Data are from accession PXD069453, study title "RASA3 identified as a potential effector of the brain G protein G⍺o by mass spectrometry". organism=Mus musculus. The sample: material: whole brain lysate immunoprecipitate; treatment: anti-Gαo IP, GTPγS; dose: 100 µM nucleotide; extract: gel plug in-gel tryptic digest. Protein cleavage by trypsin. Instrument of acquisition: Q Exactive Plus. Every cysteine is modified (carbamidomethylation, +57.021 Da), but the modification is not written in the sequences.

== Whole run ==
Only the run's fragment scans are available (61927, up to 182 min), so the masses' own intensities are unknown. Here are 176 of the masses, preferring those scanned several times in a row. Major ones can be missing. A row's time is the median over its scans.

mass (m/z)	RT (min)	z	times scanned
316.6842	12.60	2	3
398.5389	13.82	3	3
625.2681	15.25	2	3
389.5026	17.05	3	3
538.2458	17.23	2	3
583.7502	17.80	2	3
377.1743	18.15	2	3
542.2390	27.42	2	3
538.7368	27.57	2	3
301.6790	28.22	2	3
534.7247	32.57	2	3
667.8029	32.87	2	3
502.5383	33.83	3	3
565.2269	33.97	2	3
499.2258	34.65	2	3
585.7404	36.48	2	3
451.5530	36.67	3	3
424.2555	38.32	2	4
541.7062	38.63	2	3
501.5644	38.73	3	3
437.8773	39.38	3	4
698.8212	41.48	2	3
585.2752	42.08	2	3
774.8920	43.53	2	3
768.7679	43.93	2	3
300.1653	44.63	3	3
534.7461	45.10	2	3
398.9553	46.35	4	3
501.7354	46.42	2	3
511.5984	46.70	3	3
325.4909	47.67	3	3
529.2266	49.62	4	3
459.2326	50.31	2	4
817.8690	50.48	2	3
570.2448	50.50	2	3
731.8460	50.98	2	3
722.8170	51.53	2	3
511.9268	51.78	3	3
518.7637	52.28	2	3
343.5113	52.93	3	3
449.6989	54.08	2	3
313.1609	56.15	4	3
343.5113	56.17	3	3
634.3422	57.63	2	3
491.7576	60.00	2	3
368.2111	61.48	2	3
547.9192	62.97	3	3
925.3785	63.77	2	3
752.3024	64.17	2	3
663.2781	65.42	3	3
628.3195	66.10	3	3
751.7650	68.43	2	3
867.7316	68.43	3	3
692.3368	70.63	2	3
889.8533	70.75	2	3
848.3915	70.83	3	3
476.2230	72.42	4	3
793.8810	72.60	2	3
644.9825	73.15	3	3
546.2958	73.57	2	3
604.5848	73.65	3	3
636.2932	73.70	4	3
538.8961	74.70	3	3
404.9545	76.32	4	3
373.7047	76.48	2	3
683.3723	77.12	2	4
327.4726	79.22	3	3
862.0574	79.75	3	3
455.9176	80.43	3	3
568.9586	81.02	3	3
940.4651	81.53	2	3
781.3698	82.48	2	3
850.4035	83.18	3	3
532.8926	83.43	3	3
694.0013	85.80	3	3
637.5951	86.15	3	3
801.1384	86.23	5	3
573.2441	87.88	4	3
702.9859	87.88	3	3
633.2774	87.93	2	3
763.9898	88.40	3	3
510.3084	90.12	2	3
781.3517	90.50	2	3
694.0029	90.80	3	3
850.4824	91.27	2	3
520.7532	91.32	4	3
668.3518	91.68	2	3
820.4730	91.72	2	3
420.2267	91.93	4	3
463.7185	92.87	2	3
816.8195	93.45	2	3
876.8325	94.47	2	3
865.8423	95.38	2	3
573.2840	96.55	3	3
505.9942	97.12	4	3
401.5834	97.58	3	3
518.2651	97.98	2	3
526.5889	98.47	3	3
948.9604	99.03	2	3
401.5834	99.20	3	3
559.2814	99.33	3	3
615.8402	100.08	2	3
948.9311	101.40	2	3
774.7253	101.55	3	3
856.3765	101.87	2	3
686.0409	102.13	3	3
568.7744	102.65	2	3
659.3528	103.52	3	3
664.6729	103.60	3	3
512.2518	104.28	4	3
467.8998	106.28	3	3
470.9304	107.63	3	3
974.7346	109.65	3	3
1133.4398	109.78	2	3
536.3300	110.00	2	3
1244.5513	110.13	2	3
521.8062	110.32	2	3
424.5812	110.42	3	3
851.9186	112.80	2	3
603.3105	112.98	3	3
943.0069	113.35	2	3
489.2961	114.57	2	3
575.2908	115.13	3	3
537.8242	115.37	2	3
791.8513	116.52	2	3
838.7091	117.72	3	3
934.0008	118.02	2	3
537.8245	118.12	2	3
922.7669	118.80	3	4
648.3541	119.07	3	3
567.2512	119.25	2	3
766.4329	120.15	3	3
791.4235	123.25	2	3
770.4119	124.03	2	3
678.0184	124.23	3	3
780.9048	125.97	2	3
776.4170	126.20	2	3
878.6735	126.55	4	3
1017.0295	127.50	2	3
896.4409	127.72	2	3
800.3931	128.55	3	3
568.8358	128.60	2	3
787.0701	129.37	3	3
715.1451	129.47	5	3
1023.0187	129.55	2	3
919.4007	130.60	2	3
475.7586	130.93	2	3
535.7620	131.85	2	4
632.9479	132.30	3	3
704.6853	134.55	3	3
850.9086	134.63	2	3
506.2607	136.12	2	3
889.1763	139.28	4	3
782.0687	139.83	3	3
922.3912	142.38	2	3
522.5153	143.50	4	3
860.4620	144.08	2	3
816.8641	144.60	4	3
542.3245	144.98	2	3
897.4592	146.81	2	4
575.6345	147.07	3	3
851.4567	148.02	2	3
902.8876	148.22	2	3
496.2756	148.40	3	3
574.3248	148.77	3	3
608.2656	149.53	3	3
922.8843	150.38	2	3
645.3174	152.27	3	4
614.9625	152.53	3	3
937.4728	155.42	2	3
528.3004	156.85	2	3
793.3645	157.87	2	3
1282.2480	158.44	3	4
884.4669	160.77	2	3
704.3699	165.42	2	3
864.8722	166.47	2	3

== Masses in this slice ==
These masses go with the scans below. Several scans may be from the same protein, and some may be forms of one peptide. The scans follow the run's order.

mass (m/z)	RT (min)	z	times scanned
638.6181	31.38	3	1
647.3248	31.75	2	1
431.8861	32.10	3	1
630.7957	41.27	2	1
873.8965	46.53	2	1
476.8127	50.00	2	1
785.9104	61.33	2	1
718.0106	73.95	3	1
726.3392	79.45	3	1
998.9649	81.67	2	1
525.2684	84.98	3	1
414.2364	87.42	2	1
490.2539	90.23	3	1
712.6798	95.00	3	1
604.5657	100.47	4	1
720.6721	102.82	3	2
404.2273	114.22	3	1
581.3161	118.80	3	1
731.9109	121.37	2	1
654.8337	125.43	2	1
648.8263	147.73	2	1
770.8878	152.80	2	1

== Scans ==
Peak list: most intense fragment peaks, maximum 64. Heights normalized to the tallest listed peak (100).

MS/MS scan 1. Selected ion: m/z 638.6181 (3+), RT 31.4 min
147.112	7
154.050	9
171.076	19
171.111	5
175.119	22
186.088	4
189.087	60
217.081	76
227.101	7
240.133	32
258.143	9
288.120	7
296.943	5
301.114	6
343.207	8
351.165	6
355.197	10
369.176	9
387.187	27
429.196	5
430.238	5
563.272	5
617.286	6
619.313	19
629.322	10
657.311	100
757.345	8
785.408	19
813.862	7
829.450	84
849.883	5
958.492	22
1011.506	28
Labelled peaks: 175.119 -> y(1) +R, 343.207 -> y(3) +PA, 657.311 -> y(6) +PGC, 785.408 -> y(7) +K, 1011.506 -> y(9) +PE, 563.272 -> y(10) 2+ +N, 813.862 -> y(15) 2+, 217.081 -> b(2) +SE, 288.120 -> b(3) +A, 189.087 -> a(2), 186.088 -> internal-AN, 227.101 -> internal-PE, 240.133 -> internal-EK-H2O, 258.143 -> internal-EK, 301.114 -> internal-NGE, 355.197 -> internal-PEK
What it could be: {"SEANSNGENPEKPGCPAR": "very likely"}
Source protein: G protein-regulated inducer of neurite outgrowth 3 (Gprin3, Q8BWS5)

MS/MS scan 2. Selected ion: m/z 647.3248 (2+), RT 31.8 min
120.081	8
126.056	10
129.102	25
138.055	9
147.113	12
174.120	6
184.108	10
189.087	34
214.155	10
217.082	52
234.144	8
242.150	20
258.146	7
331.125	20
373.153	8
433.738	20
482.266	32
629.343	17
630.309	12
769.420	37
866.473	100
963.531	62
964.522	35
Labelled peaks: 147.113 -> y(1) +K, 234.144 -> y(2) +S, 769.420 -> y(7), 866.473 -> y(8) +P, 433.738 -> y(8) 2+, 963.531 -> y(9) +P, 482.266 -> y(9) 2+, 217.082 -> b(2) +SE, 331.125 -> b(3) +N, 129.102 -> y(1)-H2O, 189.087 -> a(2), 629.343 -> internal-PPPSHL
What it could be: {"SENPPPSHLTSK": "near certain"}
Source protein: G protein-regulated inducer of neurite outgrowth 3 (Gprin3, Q8BWS5)

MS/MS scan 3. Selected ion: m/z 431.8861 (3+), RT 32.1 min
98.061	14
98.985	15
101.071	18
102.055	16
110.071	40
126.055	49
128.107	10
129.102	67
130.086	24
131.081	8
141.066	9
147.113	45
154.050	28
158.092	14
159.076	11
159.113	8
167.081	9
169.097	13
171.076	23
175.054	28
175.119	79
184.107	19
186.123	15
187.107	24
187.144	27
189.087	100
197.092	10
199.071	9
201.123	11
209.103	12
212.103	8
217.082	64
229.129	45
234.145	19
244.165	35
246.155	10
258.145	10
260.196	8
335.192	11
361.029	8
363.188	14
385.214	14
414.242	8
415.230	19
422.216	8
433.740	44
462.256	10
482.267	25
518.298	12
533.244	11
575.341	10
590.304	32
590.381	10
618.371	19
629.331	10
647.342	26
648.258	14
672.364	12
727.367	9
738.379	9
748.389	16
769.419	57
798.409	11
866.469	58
The same neutral mass as scan 2, in a different charge state and at about the same time. Recurring here: that scan's b(2), y(1), y(2), y(7), y(8), y(8) 2+ and y(9) 2+.
Labelled peaks: 147.113 -> y(1) +K, 234.145 -> y(2) +S, 335.192 -> y(3) +T, 672.364 -> y(6) +SHL, 769.419 -> y(7) +P, 385.214 -> y(7) 2+, 866.469 -> y(8) +P, 433.740 -> y(8) 2+, 482.267 -> y(9) 2+ +P, 217.082 -> b(2) +SE, 129.102 -> y(1)-H2O, 130.086 -> y(1)-NH3, 199.071 -> b(2)-H2O, 189.087 -> a(2), 102.055 -> E immonium, 110.071 -> H immonium
What it could be: {"SENPPPSHLTSK": "near certain"}
Source protein: G protein-regulated inducer of neurite outgrowth 3 (Gprin3, Q8BWS5)

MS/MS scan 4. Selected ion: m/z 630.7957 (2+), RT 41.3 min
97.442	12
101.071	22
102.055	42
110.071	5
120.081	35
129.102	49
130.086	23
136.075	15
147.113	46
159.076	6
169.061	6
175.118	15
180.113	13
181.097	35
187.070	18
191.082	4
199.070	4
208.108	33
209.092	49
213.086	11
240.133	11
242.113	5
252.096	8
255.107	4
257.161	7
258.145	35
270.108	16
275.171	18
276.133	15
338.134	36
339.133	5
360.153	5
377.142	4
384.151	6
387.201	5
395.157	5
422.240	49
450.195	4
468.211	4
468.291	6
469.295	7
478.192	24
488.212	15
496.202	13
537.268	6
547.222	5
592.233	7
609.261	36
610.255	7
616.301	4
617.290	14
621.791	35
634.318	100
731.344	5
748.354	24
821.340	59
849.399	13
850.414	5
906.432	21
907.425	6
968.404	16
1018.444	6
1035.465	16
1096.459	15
Labelled peaks: 147.113 -> y(1) +K, 275.171 -> y(2) +Q, 422.240 -> y(3) +F, 537.268 -> y(4) +D, 634.318 -> y(5) +P, 748.354 -> y(6) +N, 849.399 -> y(7) +T, 906.432 -> y(8) +G, 1035.465 -> y(9) +E, 129.102 -> y(1)-H2O, 130.086 -> y(1)-NH3, 257.161 -> y(2)-H2O, 258.145 -> y(2)-NH3, 616.301 -> y(5)-H2O, 617.290 -> y(5)-NH3, 731.344 -> y(6)-NH3, 1018.444 -> y(9)-NH3, 208.108 -> b(2)-H2O, 209.092 -> b(2)-NH3, 338.134 -> b(3)-NH3, 395.157 -> b(4)-NH3, 496.202 -> b(5)-NH3, 609.261 -> b(6)-H2O, 610.255 -> b(6)-NH3, 821.340 -> b(8)-H2O, 968.404 -> b(9)-H2O, 1096.459 -> b(10)-H2O, 101.071 -> a(1), 621.791 -> parent-H2O 2+, 159.076 -> internal-GT, 169.061 -> internal-EG-H2O, 187.070 -> internal-EG, 213.086 -> internal-PD, 276.133 -> internal-FQ, 360.153 -> internal-PDF, 488.212 -> internal-PDFQ, 102.055 -> E immonium, 120.081 -> F immonium
What it could be: {"QPEGTNPDFQK": "near certain"}
Source protein: G protein-regulated inducer of neurite outgrowth 3 (Gprin3, Q8BWS5)

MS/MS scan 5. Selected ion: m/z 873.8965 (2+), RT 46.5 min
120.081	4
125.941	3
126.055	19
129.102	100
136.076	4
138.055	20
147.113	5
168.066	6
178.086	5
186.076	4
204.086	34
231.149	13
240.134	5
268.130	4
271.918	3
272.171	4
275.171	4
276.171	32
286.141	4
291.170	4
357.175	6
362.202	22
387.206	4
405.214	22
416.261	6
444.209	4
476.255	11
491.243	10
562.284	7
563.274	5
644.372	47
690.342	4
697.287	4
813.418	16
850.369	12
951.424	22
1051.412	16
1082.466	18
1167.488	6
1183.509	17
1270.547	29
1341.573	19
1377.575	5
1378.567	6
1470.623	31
Labelled peaks: 147.113 -> y(1) +K, 275.171 -> y(3) +GA, 362.202 -> y(4) +S, 491.243 -> y(5) +E, 562.284 -> y(6) +A, 690.342 -> y(7) +Q, 850.369 -> y(8) +C, 951.424 -> y(9) +T, 1082.466 -> y(10) +M, 1183.509 -> y(11) +T, 1270.547 -> y(12) +S, 1341.573 -> y(13) +A, 1470.623 -> y(14) +E, 276.171 -> b(2) +FK, 405.214 -> b(3) +E, 476.255 -> b(4) +A, 563.274 -> b(5) +S, 129.102 -> y(1)-H2O, 387.206 -> b(3)-H2O, 1167.488 -> b(10)-NH3, 120.081 -> F immonium
What it could be: {"FKEASTMTCQAESGAK via the M+1 peak": "near certain"}
Source protein: G protein-regulated inducer of neurite outgrowth 3 (Gprin3, Q8BWS5)

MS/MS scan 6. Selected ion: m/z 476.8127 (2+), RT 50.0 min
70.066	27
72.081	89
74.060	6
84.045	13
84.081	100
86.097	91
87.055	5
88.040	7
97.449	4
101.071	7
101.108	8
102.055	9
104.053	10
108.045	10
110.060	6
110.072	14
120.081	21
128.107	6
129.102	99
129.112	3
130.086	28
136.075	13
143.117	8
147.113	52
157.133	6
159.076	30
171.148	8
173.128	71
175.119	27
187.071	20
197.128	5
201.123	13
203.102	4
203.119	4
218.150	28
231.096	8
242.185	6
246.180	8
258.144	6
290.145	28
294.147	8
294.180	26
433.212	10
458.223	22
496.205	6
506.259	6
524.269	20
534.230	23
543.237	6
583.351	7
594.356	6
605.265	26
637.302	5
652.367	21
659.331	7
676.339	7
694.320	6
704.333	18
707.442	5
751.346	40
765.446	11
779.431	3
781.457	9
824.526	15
Labelled peaks: 147.113 -> y(1) +K, 246.180 -> y(2) +V, 824.526 -> y(8), 594.356 -> b(6), 707.442 -> b(7) +I, 129.102 -> y(1)-H2O, 130.086 -> y(1)-NH3, 101.108 -> a(1), 70.066 -> P immonium, 72.081 -> V immonium, 84.081 -> K-NH3 immonium, 86.097 -> L/I immonium
What it could be: {"KPASPLIVK": "near certain"}
Source protein: G protein-regulated inducer of neurite outgrowth 3 (Gprin3, Q8BWS5)

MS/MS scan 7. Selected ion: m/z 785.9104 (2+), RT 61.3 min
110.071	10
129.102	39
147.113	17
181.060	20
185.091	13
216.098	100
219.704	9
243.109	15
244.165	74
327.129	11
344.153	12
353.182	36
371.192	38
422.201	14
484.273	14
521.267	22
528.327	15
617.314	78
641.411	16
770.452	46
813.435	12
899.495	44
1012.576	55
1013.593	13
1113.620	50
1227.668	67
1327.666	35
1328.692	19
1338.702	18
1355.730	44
Labelled peaks: 147.113 -> y(1) +K, 244.165 -> y(2) +P, 528.327 -> y(4) +RQ, 641.411 -> y(5) +L, 770.452 -> y(6) +E, 899.495 -> y(7) +E, 1012.576 -> y(8) +L, 1113.620 -> y(9) +T, 1227.668 -> y(10) +N, 1355.730 -> y(11) +Q, 216.098 -> b(2) +SQ, 344.153 -> b(3) +Q, 1327.666 -> b(11), 129.102 -> y(1)-H2O, 1338.702 -> y(11)-NH3, 327.129 -> b(3)-NH3, 243.109 -> internal-QN
What it could be: {"SQQNTLEELRQPK": "near certain"}
Source protein: G protein-regulated inducer of neurite outgrowth 3 (Gprin3, Q8BWS5)

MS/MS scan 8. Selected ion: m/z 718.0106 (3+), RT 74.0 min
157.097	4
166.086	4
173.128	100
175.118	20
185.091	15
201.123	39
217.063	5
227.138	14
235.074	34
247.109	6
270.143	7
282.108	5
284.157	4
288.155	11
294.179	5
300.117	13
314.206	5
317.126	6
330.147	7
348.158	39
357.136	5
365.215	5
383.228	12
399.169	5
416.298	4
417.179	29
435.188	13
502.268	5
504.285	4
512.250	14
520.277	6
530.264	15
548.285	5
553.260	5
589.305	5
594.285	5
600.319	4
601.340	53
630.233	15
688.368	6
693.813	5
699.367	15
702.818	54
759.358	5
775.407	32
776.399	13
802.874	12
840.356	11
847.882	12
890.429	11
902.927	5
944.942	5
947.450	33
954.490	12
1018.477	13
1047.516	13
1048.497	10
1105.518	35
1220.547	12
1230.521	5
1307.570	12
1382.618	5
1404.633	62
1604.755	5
Labelled peaks: 175.118 -> y(1) +R, 504.285 -> y(5), 601.340 -> y(6) +P, 688.368 -> y(7) +S, 775.407 -> y(8) +S, 890.429 -> y(9) +D, 947.450 -> y(10) +G, 1048.497 -> y(11) +T, 1105.518 -> y(12) +G, 553.260 -> y(12) 2+, 1220.547 -> y(13) +D, 1307.570 -> y(14) +S, 1404.633 -> y(15) +P, 702.818 -> y(15) 2+, 759.358 -> y(16) 2+ +L, 1604.755 -> y(17) +S, 802.874 -> y(17) 2+, 902.927 -> y(19) 2+ +SL, 201.123 -> b(2) +TV, 348.158 -> b(3) +M(+15.99), 435.188 -> b(4) +S, 693.813 -> y(15)-H2O 2+, 284.157 -> b(3)-CH4SO, 330.147 -> b(3)-H2O, 417.179 -> b(4)-H2O, 530.264 -> b(5)-H2O, 173.128 -> a(2), 157.097 -> internal-PS-CO, 185.091 -> internal-PS, 217.063 -> internal-M(+15.99)S-H2O, 235.074 -> internal-M(+15.99)S, 247.109 -> internal-VM(+15.99), 270.143 -> internal-SLS-H2O, 282.108 -> internal-PSD-H2O, 288.155 -> internal-SLS, 300.117 -> internal-PSD, 314.206 -> internal-LSL, 357.136 -> internal-PSDG
What it could be: {"TVM(+15.99)SLSLPSDGTGDSSPGSGKR": "near certain"}
Source protein: G protein-regulated inducer of neurite outgrowth 3 (Gprin3, Q8BWS5)

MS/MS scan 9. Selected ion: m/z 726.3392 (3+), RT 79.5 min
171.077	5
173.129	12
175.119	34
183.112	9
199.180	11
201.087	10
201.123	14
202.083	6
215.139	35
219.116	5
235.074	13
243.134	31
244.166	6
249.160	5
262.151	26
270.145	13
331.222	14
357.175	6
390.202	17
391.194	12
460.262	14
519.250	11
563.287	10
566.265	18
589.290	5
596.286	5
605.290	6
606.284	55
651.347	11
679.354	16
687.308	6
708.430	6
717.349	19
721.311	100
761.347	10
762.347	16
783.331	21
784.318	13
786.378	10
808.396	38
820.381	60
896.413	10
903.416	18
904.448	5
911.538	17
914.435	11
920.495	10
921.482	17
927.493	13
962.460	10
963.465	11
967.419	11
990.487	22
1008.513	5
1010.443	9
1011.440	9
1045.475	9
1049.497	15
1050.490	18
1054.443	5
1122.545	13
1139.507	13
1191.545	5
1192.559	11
Labelled peaks: 175.119 -> y(1) +R, 262.151 -> y(2) +S, 391.194 -> y(3) +E, 519.250 -> y(4) +Q, 606.284 -> y(5) +S, 721.311 -> y(6) +D, 820.381 -> y(7) +V, 967.419 -> y(8) +M(+15.99), 1054.443 -> y(9) +S, 202.083 -> b(3) +GSG, 566.265 -> b(6) +NHL, 679.354 -> b(7) +L, 808.396 -> b(8) +E, 921.482 -> b(9) +L, 1008.513 -> b(10) +S, 1122.545 -> b(11) +N, 903.416 -> y(8)-CH4SO, 904.448 -> b(9)-NH3, 1192.559 -> b(12)-NH3, 173.129 -> internal-LS-CO, 183.112 -> internal-LS-H2O, 201.123 -> internal-LS, 215.139 -> internal-LE-CO, 235.074 -> internal-SM(+15.99), 243.134 -> internal-LE
What it could be: {"GSGNHLLELSNSM(+15.99)VDSQESR via the M+1 peak": "near certain"}
Source protein: G protein-regulated inducer of neurite outgrowth 3 (Gprin3, Q8BWS5)

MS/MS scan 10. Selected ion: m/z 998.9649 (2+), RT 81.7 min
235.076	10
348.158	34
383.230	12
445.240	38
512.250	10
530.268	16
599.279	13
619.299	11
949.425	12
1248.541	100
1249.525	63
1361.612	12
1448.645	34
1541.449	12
Labelled peaks: 445.240 -> y(5), 619.299 -> y(7) +SS, 949.425 -> y(11), 1248.541 -> y(14) +PSD, 1361.612 -> y(15) +L, 1448.645 -> y(16) +S, 348.158 -> b(3) +TVM(+15.99), 530.268 -> b(5)-H2O, 235.076 -> internal-M(+15.99)S
What it could be: {"TVM(+15.99)SLSLPSDGTGDSSPGSGK via the M+1 peak": "very likely"}
Source protein: G protein-regulated inducer of neurite outgrowth 3 (Gprin3, Q8BWS5)

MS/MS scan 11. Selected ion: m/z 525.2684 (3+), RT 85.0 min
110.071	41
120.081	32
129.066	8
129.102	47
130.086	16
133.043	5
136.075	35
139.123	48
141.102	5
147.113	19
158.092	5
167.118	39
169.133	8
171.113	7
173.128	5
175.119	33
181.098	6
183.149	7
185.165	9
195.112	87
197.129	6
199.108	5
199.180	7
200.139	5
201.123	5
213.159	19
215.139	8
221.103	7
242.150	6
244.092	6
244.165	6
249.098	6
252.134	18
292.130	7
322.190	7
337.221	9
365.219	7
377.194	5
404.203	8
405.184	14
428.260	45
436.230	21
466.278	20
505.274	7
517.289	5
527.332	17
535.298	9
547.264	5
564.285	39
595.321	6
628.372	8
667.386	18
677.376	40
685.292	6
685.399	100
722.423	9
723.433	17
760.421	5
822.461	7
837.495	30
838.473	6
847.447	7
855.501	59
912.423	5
Labelled peaks: 175.119 -> y(1) +R, 322.190 -> y(2) +F, 436.230 -> y(3) +N, 564.285 -> y(4) +Q, 677.376 -> y(5) +L, 535.298 -> b(5), 158.092 -> y(1)-NH3, 547.264 -> y(4)-NH3, 847.447 -> y(7)-CH4SO, 249.098 -> b(2)-NH3, 404.203 -> b(4)-H2O, 405.184 -> b(4)-NH3, 517.289 -> b(5)-H2O, 110.071 -> H immonium, 120.081 -> F immonium
What it could be: {"QHGVLQSM(+15.99)LQNFR": "near certain"}
Source protein: G protein-regulated inducer of neurite outgrowth 3 (Gprin3, Q8BWS5)

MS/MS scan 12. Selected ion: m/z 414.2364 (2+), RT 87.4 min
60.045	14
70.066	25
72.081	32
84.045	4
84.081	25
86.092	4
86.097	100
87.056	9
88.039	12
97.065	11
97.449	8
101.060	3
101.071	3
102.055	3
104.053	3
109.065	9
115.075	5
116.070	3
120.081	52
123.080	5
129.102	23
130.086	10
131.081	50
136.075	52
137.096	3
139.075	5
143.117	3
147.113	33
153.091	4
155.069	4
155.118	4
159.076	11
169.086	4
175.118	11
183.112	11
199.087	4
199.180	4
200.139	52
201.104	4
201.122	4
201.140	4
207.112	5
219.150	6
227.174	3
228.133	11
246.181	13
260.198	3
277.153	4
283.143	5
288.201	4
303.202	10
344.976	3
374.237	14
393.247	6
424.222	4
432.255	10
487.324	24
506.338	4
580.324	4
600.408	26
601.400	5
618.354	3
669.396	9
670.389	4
Labelled peaks: 147.113 -> y(1) +K, 246.181 -> y(2) +V, 393.247 -> y(3) +F, 506.338 -> y(4) +L, 669.396 -> y(5) +Y, 159.076 -> b(2) +SA, 129.102 -> y(1)-H2O, 130.086 -> y(1)-NH3, 60.045 -> a(1), 131.081 -> a(2), 277.153 -> internal-YL, 424.222 -> internal-YLF, 72.081 -> V immonium, 84.081 -> K-NH3 immonium, 86.097 -> L/I immonium, 120.081 -> F immonium, 136.075 -> Y immonium
What it could be: {"SAYLFVK": "near certain"}
Source protein: PDZ domain-containing protein 8 (Pdzd8, B9EJ80)
Probably mixed in: NLILAGVK [z=2] - 228.133 -> b(2), 303.202 -> y(3), 374.237 -> y(4), 487.324 -> y(5), 600.408 -> y(6)

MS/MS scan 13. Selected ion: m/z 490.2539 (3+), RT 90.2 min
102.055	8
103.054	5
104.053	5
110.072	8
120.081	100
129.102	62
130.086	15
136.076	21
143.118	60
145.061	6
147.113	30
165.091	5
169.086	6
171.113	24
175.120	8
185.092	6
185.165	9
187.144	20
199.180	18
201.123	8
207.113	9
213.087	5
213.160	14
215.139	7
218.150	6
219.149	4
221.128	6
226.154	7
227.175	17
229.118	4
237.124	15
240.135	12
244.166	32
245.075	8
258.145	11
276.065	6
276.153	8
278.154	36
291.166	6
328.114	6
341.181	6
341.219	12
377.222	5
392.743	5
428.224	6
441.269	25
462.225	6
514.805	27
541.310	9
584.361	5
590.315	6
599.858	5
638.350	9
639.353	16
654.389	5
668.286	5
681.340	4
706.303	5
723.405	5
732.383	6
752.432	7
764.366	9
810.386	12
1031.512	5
Labelled peaks: 147.113 -> y(1) +K, 291.166 -> y(3) +GS, 428.224 -> y(4) +H, 541.310 -> y(5) +L, 654.389 -> y(6) +L, 1031.512 -> y(9) +DDF, 240.135 -> b(2) +(-17.03)-QK, 341.181 -> b(3) +T, 668.286 -> b(6) +PDD, 129.102 -> y(1)-H2O, 130.086 -> y(1)-NH3, 328.114 -> internal-PDD, 110.072 -> H immonium, 120.081 -> F immonium
What it could be: {"(-17.03)-QKTPDDFLLHGSK": "near certain"}
Source protein: G protein-regulated inducer of neurite outgrowth 3 (Gprin3, Q8BWS5)

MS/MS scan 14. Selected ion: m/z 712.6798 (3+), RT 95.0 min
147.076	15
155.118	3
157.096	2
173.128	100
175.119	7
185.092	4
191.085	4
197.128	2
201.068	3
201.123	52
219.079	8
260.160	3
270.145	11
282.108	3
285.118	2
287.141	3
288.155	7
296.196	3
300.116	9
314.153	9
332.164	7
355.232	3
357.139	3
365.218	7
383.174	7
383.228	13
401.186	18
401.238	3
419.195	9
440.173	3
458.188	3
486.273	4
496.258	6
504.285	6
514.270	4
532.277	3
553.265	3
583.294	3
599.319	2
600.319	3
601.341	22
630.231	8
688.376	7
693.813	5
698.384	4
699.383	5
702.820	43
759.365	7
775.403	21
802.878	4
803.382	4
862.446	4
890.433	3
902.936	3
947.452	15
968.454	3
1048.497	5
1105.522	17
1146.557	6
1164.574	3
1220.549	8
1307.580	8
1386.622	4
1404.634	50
Compared with scan 8, the neutral mass is about 15.99 Da lighter. The peaks in common include scan 8's y(12) 2+, y(13), y(14), y(15), y(15) 2+, y(16) 2+, y(17) 2+ and y(19) 2+. Shifted by that mass: that scan's b(3) to 332.164, b(4) to 419.195.
Labelled peaks: 175.119 -> y(1) +R, 504.285 -> y(5), 601.341 -> y(6) +P, 688.376 -> y(7) +S, 775.403 -> y(8) +S, 890.433 -> y(9) +D, 947.452 -> y(10) +G, 1048.497 -> y(11) +T, 1105.522 -> y(12) +G, 553.265 -> y(12) 2+, 1220.549 -> y(13) +D, 1307.580 -> y(14) +S, 1404.634 -> y(15) +P, 702.820 -> y(15) 2+, 759.365 -> y(16) 2+ +L, 802.878 -> y(17) 2+ +S, 902.936 -> y(19) 2+ +SL, 968.454 -> y(20) 2+ +M, 201.123 -> b(2) +TV, 332.164 -> b(3) +M, 419.195 -> b(4) +S, 532.277 -> b(5) +L, 486.273 -> y(5)-H2O, 1386.622 -> y(15)-H2O, 693.813 -> y(15)-H2O 2+, 314.153 -> b(3)-H2O, 401.186 -> b(4)-H2O, 514.270 -> b(5)-H2O, 173.128 -> a(2), 157.096 -> internal-PS-CO, 185.092 -> internal-PS, 191.085 -> internal-MS-CO, 201.068 -> internal-MS-H2O, 219.079 -> internal-MS, 270.145 -> internal-SLS-H2O, 282.108 -> internal-PSD-H2O, 288.155 -> internal-SLS, 300.116 -> internal-PSD, 357.139 -> internal-PSDG, 401.238 -> internal-SLSL, 458.188 -> internal-PSDGT, 803.382 -> y(17) 2+ isotope
What it could be: {"TVMSLSLPSDGTGDSSPGSGKR": "near certain"}
Source protein: G protein-regulated inducer of neurite outgrowth 3 (Gprin3, Q8BWS5)

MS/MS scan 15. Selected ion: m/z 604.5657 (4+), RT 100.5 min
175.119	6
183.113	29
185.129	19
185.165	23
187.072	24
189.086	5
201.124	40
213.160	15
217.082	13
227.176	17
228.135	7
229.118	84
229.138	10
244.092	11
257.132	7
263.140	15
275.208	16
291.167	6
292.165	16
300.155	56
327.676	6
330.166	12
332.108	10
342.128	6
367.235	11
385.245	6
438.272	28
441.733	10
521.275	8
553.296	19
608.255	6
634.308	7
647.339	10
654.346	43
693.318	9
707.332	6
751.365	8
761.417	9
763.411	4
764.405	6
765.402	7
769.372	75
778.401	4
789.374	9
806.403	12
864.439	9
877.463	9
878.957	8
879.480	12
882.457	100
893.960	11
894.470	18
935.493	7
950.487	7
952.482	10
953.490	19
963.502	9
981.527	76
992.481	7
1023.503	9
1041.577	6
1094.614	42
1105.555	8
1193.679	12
Labelled peaks: none made
What it could be: unidentified

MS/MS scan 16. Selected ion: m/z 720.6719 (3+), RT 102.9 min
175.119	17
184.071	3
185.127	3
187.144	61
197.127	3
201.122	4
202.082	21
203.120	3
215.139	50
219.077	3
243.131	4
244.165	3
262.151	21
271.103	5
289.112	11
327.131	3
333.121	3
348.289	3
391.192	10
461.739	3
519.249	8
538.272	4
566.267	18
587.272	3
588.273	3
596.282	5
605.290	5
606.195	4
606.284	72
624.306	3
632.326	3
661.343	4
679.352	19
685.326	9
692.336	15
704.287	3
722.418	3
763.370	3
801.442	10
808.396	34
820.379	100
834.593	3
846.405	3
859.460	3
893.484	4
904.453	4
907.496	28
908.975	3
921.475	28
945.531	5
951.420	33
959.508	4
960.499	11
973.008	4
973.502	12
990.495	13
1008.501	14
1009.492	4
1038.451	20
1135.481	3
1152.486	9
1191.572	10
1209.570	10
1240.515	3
Labelled peaks: 175.119 -> y(1) +R, 262.151 -> y(2) +S, 391.192 -> y(3) +E, 519.249 -> y(4) +Q, 606.284 -> y(5) +S, 820.379 -> y(7) +VD, 951.420 -> y(8) +M, 1038.451 -> y(9) +S, 1152.486 -> y(10) +N, 202.082 -> b(3) +GSG, 566.267 -> b(6) +NHL, 679.352 -> b(7) +L, 808.396 -> b(8) +E, 921.475 -> b(9) +L, 1008.501 -> b(10) +S, 1209.570 -> b(12) +NS, 605.290 -> b(12) 2+, 588.273 -> y(5)-H2O, 704.287 -> y(6)-NH3, 1135.481 -> y(10)-NH3, 184.071 -> b(3)-H2O, 661.343 -> b(7)-H2O, 904.453 -> b(9)-NH3, 990.495 -> b(10)-H2O, 1191.572 -> b(12)-H2O, 596.282 -> b(12)-H2O 2+, 538.272 -> a(6), 893.484 -> a(9), 201.122 -> internal-LS, 215.139 -> internal-LE-CO, 219.077 -> internal-SM, 243.131 -> internal-LE, 271.103 -> internal-SNS-H2O, 289.112 -> internal-SNS, 333.121 -> internal-NSM
What it could be: {"GSGNHLLELSNSMVDSQESR": "near certain"}
Source protein: G protein-regulated inducer of neurite outgrowth 3 (Gprin3, Q8BWS5)

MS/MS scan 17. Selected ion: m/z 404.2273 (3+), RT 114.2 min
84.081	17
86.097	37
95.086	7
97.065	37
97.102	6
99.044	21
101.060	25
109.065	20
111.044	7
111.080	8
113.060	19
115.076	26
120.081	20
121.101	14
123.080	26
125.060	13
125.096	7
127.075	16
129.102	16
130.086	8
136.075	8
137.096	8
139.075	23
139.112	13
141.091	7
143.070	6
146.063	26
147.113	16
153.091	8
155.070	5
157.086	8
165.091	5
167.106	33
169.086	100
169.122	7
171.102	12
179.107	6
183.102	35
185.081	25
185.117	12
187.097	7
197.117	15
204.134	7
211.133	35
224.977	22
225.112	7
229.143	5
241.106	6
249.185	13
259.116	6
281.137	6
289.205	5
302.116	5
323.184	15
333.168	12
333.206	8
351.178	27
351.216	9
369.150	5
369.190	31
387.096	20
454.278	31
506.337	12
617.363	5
Labelled peaks: none made
What it could be: no peptide assigned

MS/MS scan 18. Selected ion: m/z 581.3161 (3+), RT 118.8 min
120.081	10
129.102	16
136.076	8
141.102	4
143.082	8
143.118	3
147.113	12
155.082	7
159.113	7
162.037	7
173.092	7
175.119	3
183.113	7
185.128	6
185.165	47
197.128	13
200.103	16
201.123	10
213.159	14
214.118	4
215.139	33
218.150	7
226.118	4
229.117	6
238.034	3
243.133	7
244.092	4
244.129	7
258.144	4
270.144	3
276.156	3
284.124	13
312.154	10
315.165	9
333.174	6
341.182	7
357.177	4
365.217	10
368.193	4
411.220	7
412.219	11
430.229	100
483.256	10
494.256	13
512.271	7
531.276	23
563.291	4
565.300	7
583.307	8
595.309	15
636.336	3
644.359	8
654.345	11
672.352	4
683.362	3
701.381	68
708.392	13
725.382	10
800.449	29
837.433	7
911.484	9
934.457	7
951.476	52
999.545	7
Labelled peaks: 147.113 -> y(1) +K, 276.156 -> y(2) +E, 333.174 -> y(3) +G, 430.229 -> y(4) +P, 531.276 -> y(5) +T, 644.359 -> y(6) +L, 701.381 -> y(7) +G, 800.449 -> y(8) +V, 999.545 -> y(10) +AQ, 243.133 -> b(2) +EL, 672.352 -> b(7), 129.102 -> y(1)-H2O, 258.144 -> y(2)-H2O, 315.165 -> y(3)-H2O, 412.219 -> y(4)-H2O, 911.484 -> y(9)-NH3, 312.154 -> b(3)-H2O, 411.220 -> b(4)-H2O, 512.271 -> b(5)-H2O, 583.307 -> b(6)-H2O, 654.345 -> b(7)-H2O, 725.382 -> b(8)-H2O, 215.139 -> a(2), 143.082 -> internal-AA, 155.082 -> internal-PG, 173.092 -> internal-TA, 183.113 -> internal-LS-H2O, 200.103 -> internal-AQ, 201.123 -> internal-LS, 214.118 -> internal-AAA, 226.118 -> internal-TAA-H2O, 244.129 -> internal-TAA, 284.124 -> internal-PGE
What it could be: {"ELSVTAAAAQVGLTPGEK": "near certain"}
Source protein: G protein-regulated inducer of neurite outgrowth 3 (Gprin3, Q8BWS5)

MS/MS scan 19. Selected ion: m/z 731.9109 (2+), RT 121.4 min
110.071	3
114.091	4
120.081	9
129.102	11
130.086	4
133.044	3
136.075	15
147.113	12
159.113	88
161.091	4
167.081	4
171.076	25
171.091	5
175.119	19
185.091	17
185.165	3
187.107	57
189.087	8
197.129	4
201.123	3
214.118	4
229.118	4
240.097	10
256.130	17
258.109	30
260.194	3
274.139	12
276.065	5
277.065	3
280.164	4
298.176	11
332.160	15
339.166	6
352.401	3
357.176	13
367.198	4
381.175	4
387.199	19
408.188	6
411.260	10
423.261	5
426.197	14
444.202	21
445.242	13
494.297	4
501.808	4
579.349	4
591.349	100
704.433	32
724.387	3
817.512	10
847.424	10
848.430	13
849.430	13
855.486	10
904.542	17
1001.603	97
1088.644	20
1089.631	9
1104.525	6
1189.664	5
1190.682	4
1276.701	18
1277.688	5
Labelled peaks: 147.113 -> y(1) +K, 260.194 -> y(2) +L, 423.261 -> y(3) +Y, 494.297 -> y(4) +A, 591.349 -> y(5) +P, 704.433 -> y(6) +L, 817.512 -> y(7) +I, 904.542 -> y(8) +S, 1001.603 -> y(9) +P, 1088.644 -> y(10) +S, 1276.701 -> y(12) +ST, 187.107 -> b(2) +SV, 274.139 -> b(3) +S, 129.102 -> y(1)-H2O, 130.086 -> y(1)-NH3, 256.130 -> b(3)-H2O, 357.176 -> b(4)-H2O, 444.202 -> b(5)-H2O, 159.113 -> a(2), 161.091 -> internal-ST-CO, 167.081 -> internal-SP-H2O, 171.076 -> internal-ST-H2O, 185.091 -> internal-SP, 189.087 -> internal-ST, 201.123 -> internal-SI, 280.164 -> internal-PSI-H2O, 298.176 -> internal-PSI, 332.160 -> internal-PAY, 411.260 -> internal-PSIL, 445.242 -> internal-LPAY, 579.349 -> internal-PSILPA, 136.075 -> Y immonium
What it could be: {"SVSTSPSILPAYLK": "near certain"}
Source protein: G protein-regulated inducer of neurite outgrowth 3 (Gprin3, Q8BWS5)

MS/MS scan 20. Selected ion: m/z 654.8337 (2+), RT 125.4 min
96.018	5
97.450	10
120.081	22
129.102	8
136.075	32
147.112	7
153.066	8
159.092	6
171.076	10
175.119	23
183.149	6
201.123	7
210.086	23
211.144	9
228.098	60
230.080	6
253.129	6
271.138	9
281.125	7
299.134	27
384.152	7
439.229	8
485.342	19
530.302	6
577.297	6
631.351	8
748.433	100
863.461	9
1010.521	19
Labelled peaks: 175.119 -> y(1) +R, 748.433 -> y(6), 863.461 -> y(7) +D, 1010.521 -> y(8) +F, 171.076 -> b(2) +(+42.01)-AG, 228.098 -> b(3) +G, 299.134 -> b(4) +A, 153.066 -> b(2)-H2O, 210.086 -> b(3)-H2O, 281.125 -> b(4)-H2O, 271.138 -> a(4), 120.081 -> F immonium, 136.075 -> Y immonium
What it could be: {"(+42.01)-AGGAFDPYTLVR": "very likely"}
Source protein: Synaptogyrin-1 (Syngr1, O55100)

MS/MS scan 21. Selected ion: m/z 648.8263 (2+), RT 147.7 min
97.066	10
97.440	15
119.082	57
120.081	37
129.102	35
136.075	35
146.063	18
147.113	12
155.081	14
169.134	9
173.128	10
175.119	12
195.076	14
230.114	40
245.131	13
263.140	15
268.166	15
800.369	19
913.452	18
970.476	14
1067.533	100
Labelled peaks: 175.119 -> y(1) +R, 800.369 -> y(6), 913.452 -> y(7) +L, 970.476 -> y(8) +G, 1067.533 -> y(9) +P, 230.114 -> b(2) +TQ, 155.081 -> internal-PG, 268.166 -> internal-PGL, 120.081 -> F immonium
What it could be: {"TQPGLFAEMFR": "very likely"}
Source protein: Phosphorylase b kinase regulatory subunit alpha, skeletal muscle isoform (Phka1, P18826)

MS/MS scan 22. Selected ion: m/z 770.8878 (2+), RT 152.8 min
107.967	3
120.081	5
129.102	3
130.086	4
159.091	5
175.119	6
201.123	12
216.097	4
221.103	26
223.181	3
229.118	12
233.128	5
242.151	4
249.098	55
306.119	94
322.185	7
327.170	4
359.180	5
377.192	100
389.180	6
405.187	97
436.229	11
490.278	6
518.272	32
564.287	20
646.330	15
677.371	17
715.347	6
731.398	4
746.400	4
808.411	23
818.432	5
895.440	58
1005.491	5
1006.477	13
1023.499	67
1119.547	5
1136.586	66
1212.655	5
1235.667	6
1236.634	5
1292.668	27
Relative to scan 11, the neutral mass is about 33.02 Da lighter. Shared peaks include scan 11's y(1), y(2), y(3), y(4) and y(5).
Labelled peaks: 175.119 -> y(1) +R, 322.185 -> y(2) +F, 436.229 -> y(3) +N, 564.287 -> y(4) +Q, 677.371 -> y(5) +L, 808.411 -> y(6) +M, 895.440 -> y(7) +S, 1023.499 -> y(8) +Q, 1136.586 -> y(9) +L, 1292.668 -> y(11) +GV, 249.098 -> b(2) +(-17.03)-QH, 306.119 -> b(3) +G, 405.187 -> b(4) +V, 518.272 -> b(5) +L, 646.330 -> b(6) +Q, 1005.491 -> y(8)-H2O, 1006.477 -> y(8)-NH3, 715.347 -> b(7)-H2O, 221.103 -> a(2), 377.192 -> a(4), 490.278 -> a(5), 216.097 -> internal-QS, 242.151 -> internal-LQ, 120.081 -> F immonium
What it could be: {"(-17.03)-QHGVLQSMLQNFR": "near certain"}
Source protein: G protein-regulated inducer of neurite outgrowth 3 (Gprin3, Q8BWS5)

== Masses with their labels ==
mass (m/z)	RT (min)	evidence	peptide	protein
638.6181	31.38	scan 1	SEANSNGENPEKPGCPAR	Gprin3
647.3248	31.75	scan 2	SENPPPSHLTSK	Gprin3
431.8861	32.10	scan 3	SENPPPSHLTSK	Gprin3
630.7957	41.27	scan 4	QPEGTNPDFQK	Gprin3
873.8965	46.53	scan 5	FKEASTMTCQAESGAK via the M+1 peak	Gprin3
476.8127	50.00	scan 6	KPASPLIVK	Gprin3
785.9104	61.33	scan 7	SQQNTLEELRQPK	Gprin3
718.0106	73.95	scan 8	TVM(+15.99)SLSLPSDGTGDSSPGSGKR	Gprin3
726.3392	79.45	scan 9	GSGNHLLELSNSM(+15.99)VDSQESR via the M+1 peak	Gprin3
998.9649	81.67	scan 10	TVM(+15.99)SLSLPSDGTGDSSPGSGK via the M+1 peak	Gprin3
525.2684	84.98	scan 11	QHGVLQSM(+15.99)LQNFR	Gprin3
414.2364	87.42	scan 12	SAYLFVK	Pdzd8
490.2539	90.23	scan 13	(-17.03)-QKTPDDFLLHGSK	Gprin3
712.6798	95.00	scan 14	TVMSLSLPSDGTGDSSPGSGKR	Gprin3
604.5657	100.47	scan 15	unknown	-
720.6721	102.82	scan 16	GSGNHLLELSNSMVDSQESR	Gprin3
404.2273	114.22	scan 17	unknown	-
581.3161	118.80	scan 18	ELSVTAAAAQVGLTPGEK	Gprin3
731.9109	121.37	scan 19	SVSTSPSILPAYLK	Gprin3
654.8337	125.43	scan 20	(+42.01)-AGGAFDPYTLVR	Syngr1
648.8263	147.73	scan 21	TQPGLFAEMFR	Phka1
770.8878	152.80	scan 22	(-17.03)-QHGVLQSMLQNFR	Gprin3

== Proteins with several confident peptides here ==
- Scans 1, 2, 3, 4, 5, 6, 7, 8, 9, 10, 11, 13, 14, 16, 18, 19 and 22: 13 peptides of G protein-regulated inducer of neurite outgrowth 3 (Gprin3, Q8BWS5). These scans cover residues 92-104, 156-173, 253-264, 286-301, 323-336, 358-377, 443-453, 528-536, 577-611, 633-650 and 736-748 of its 763 residues.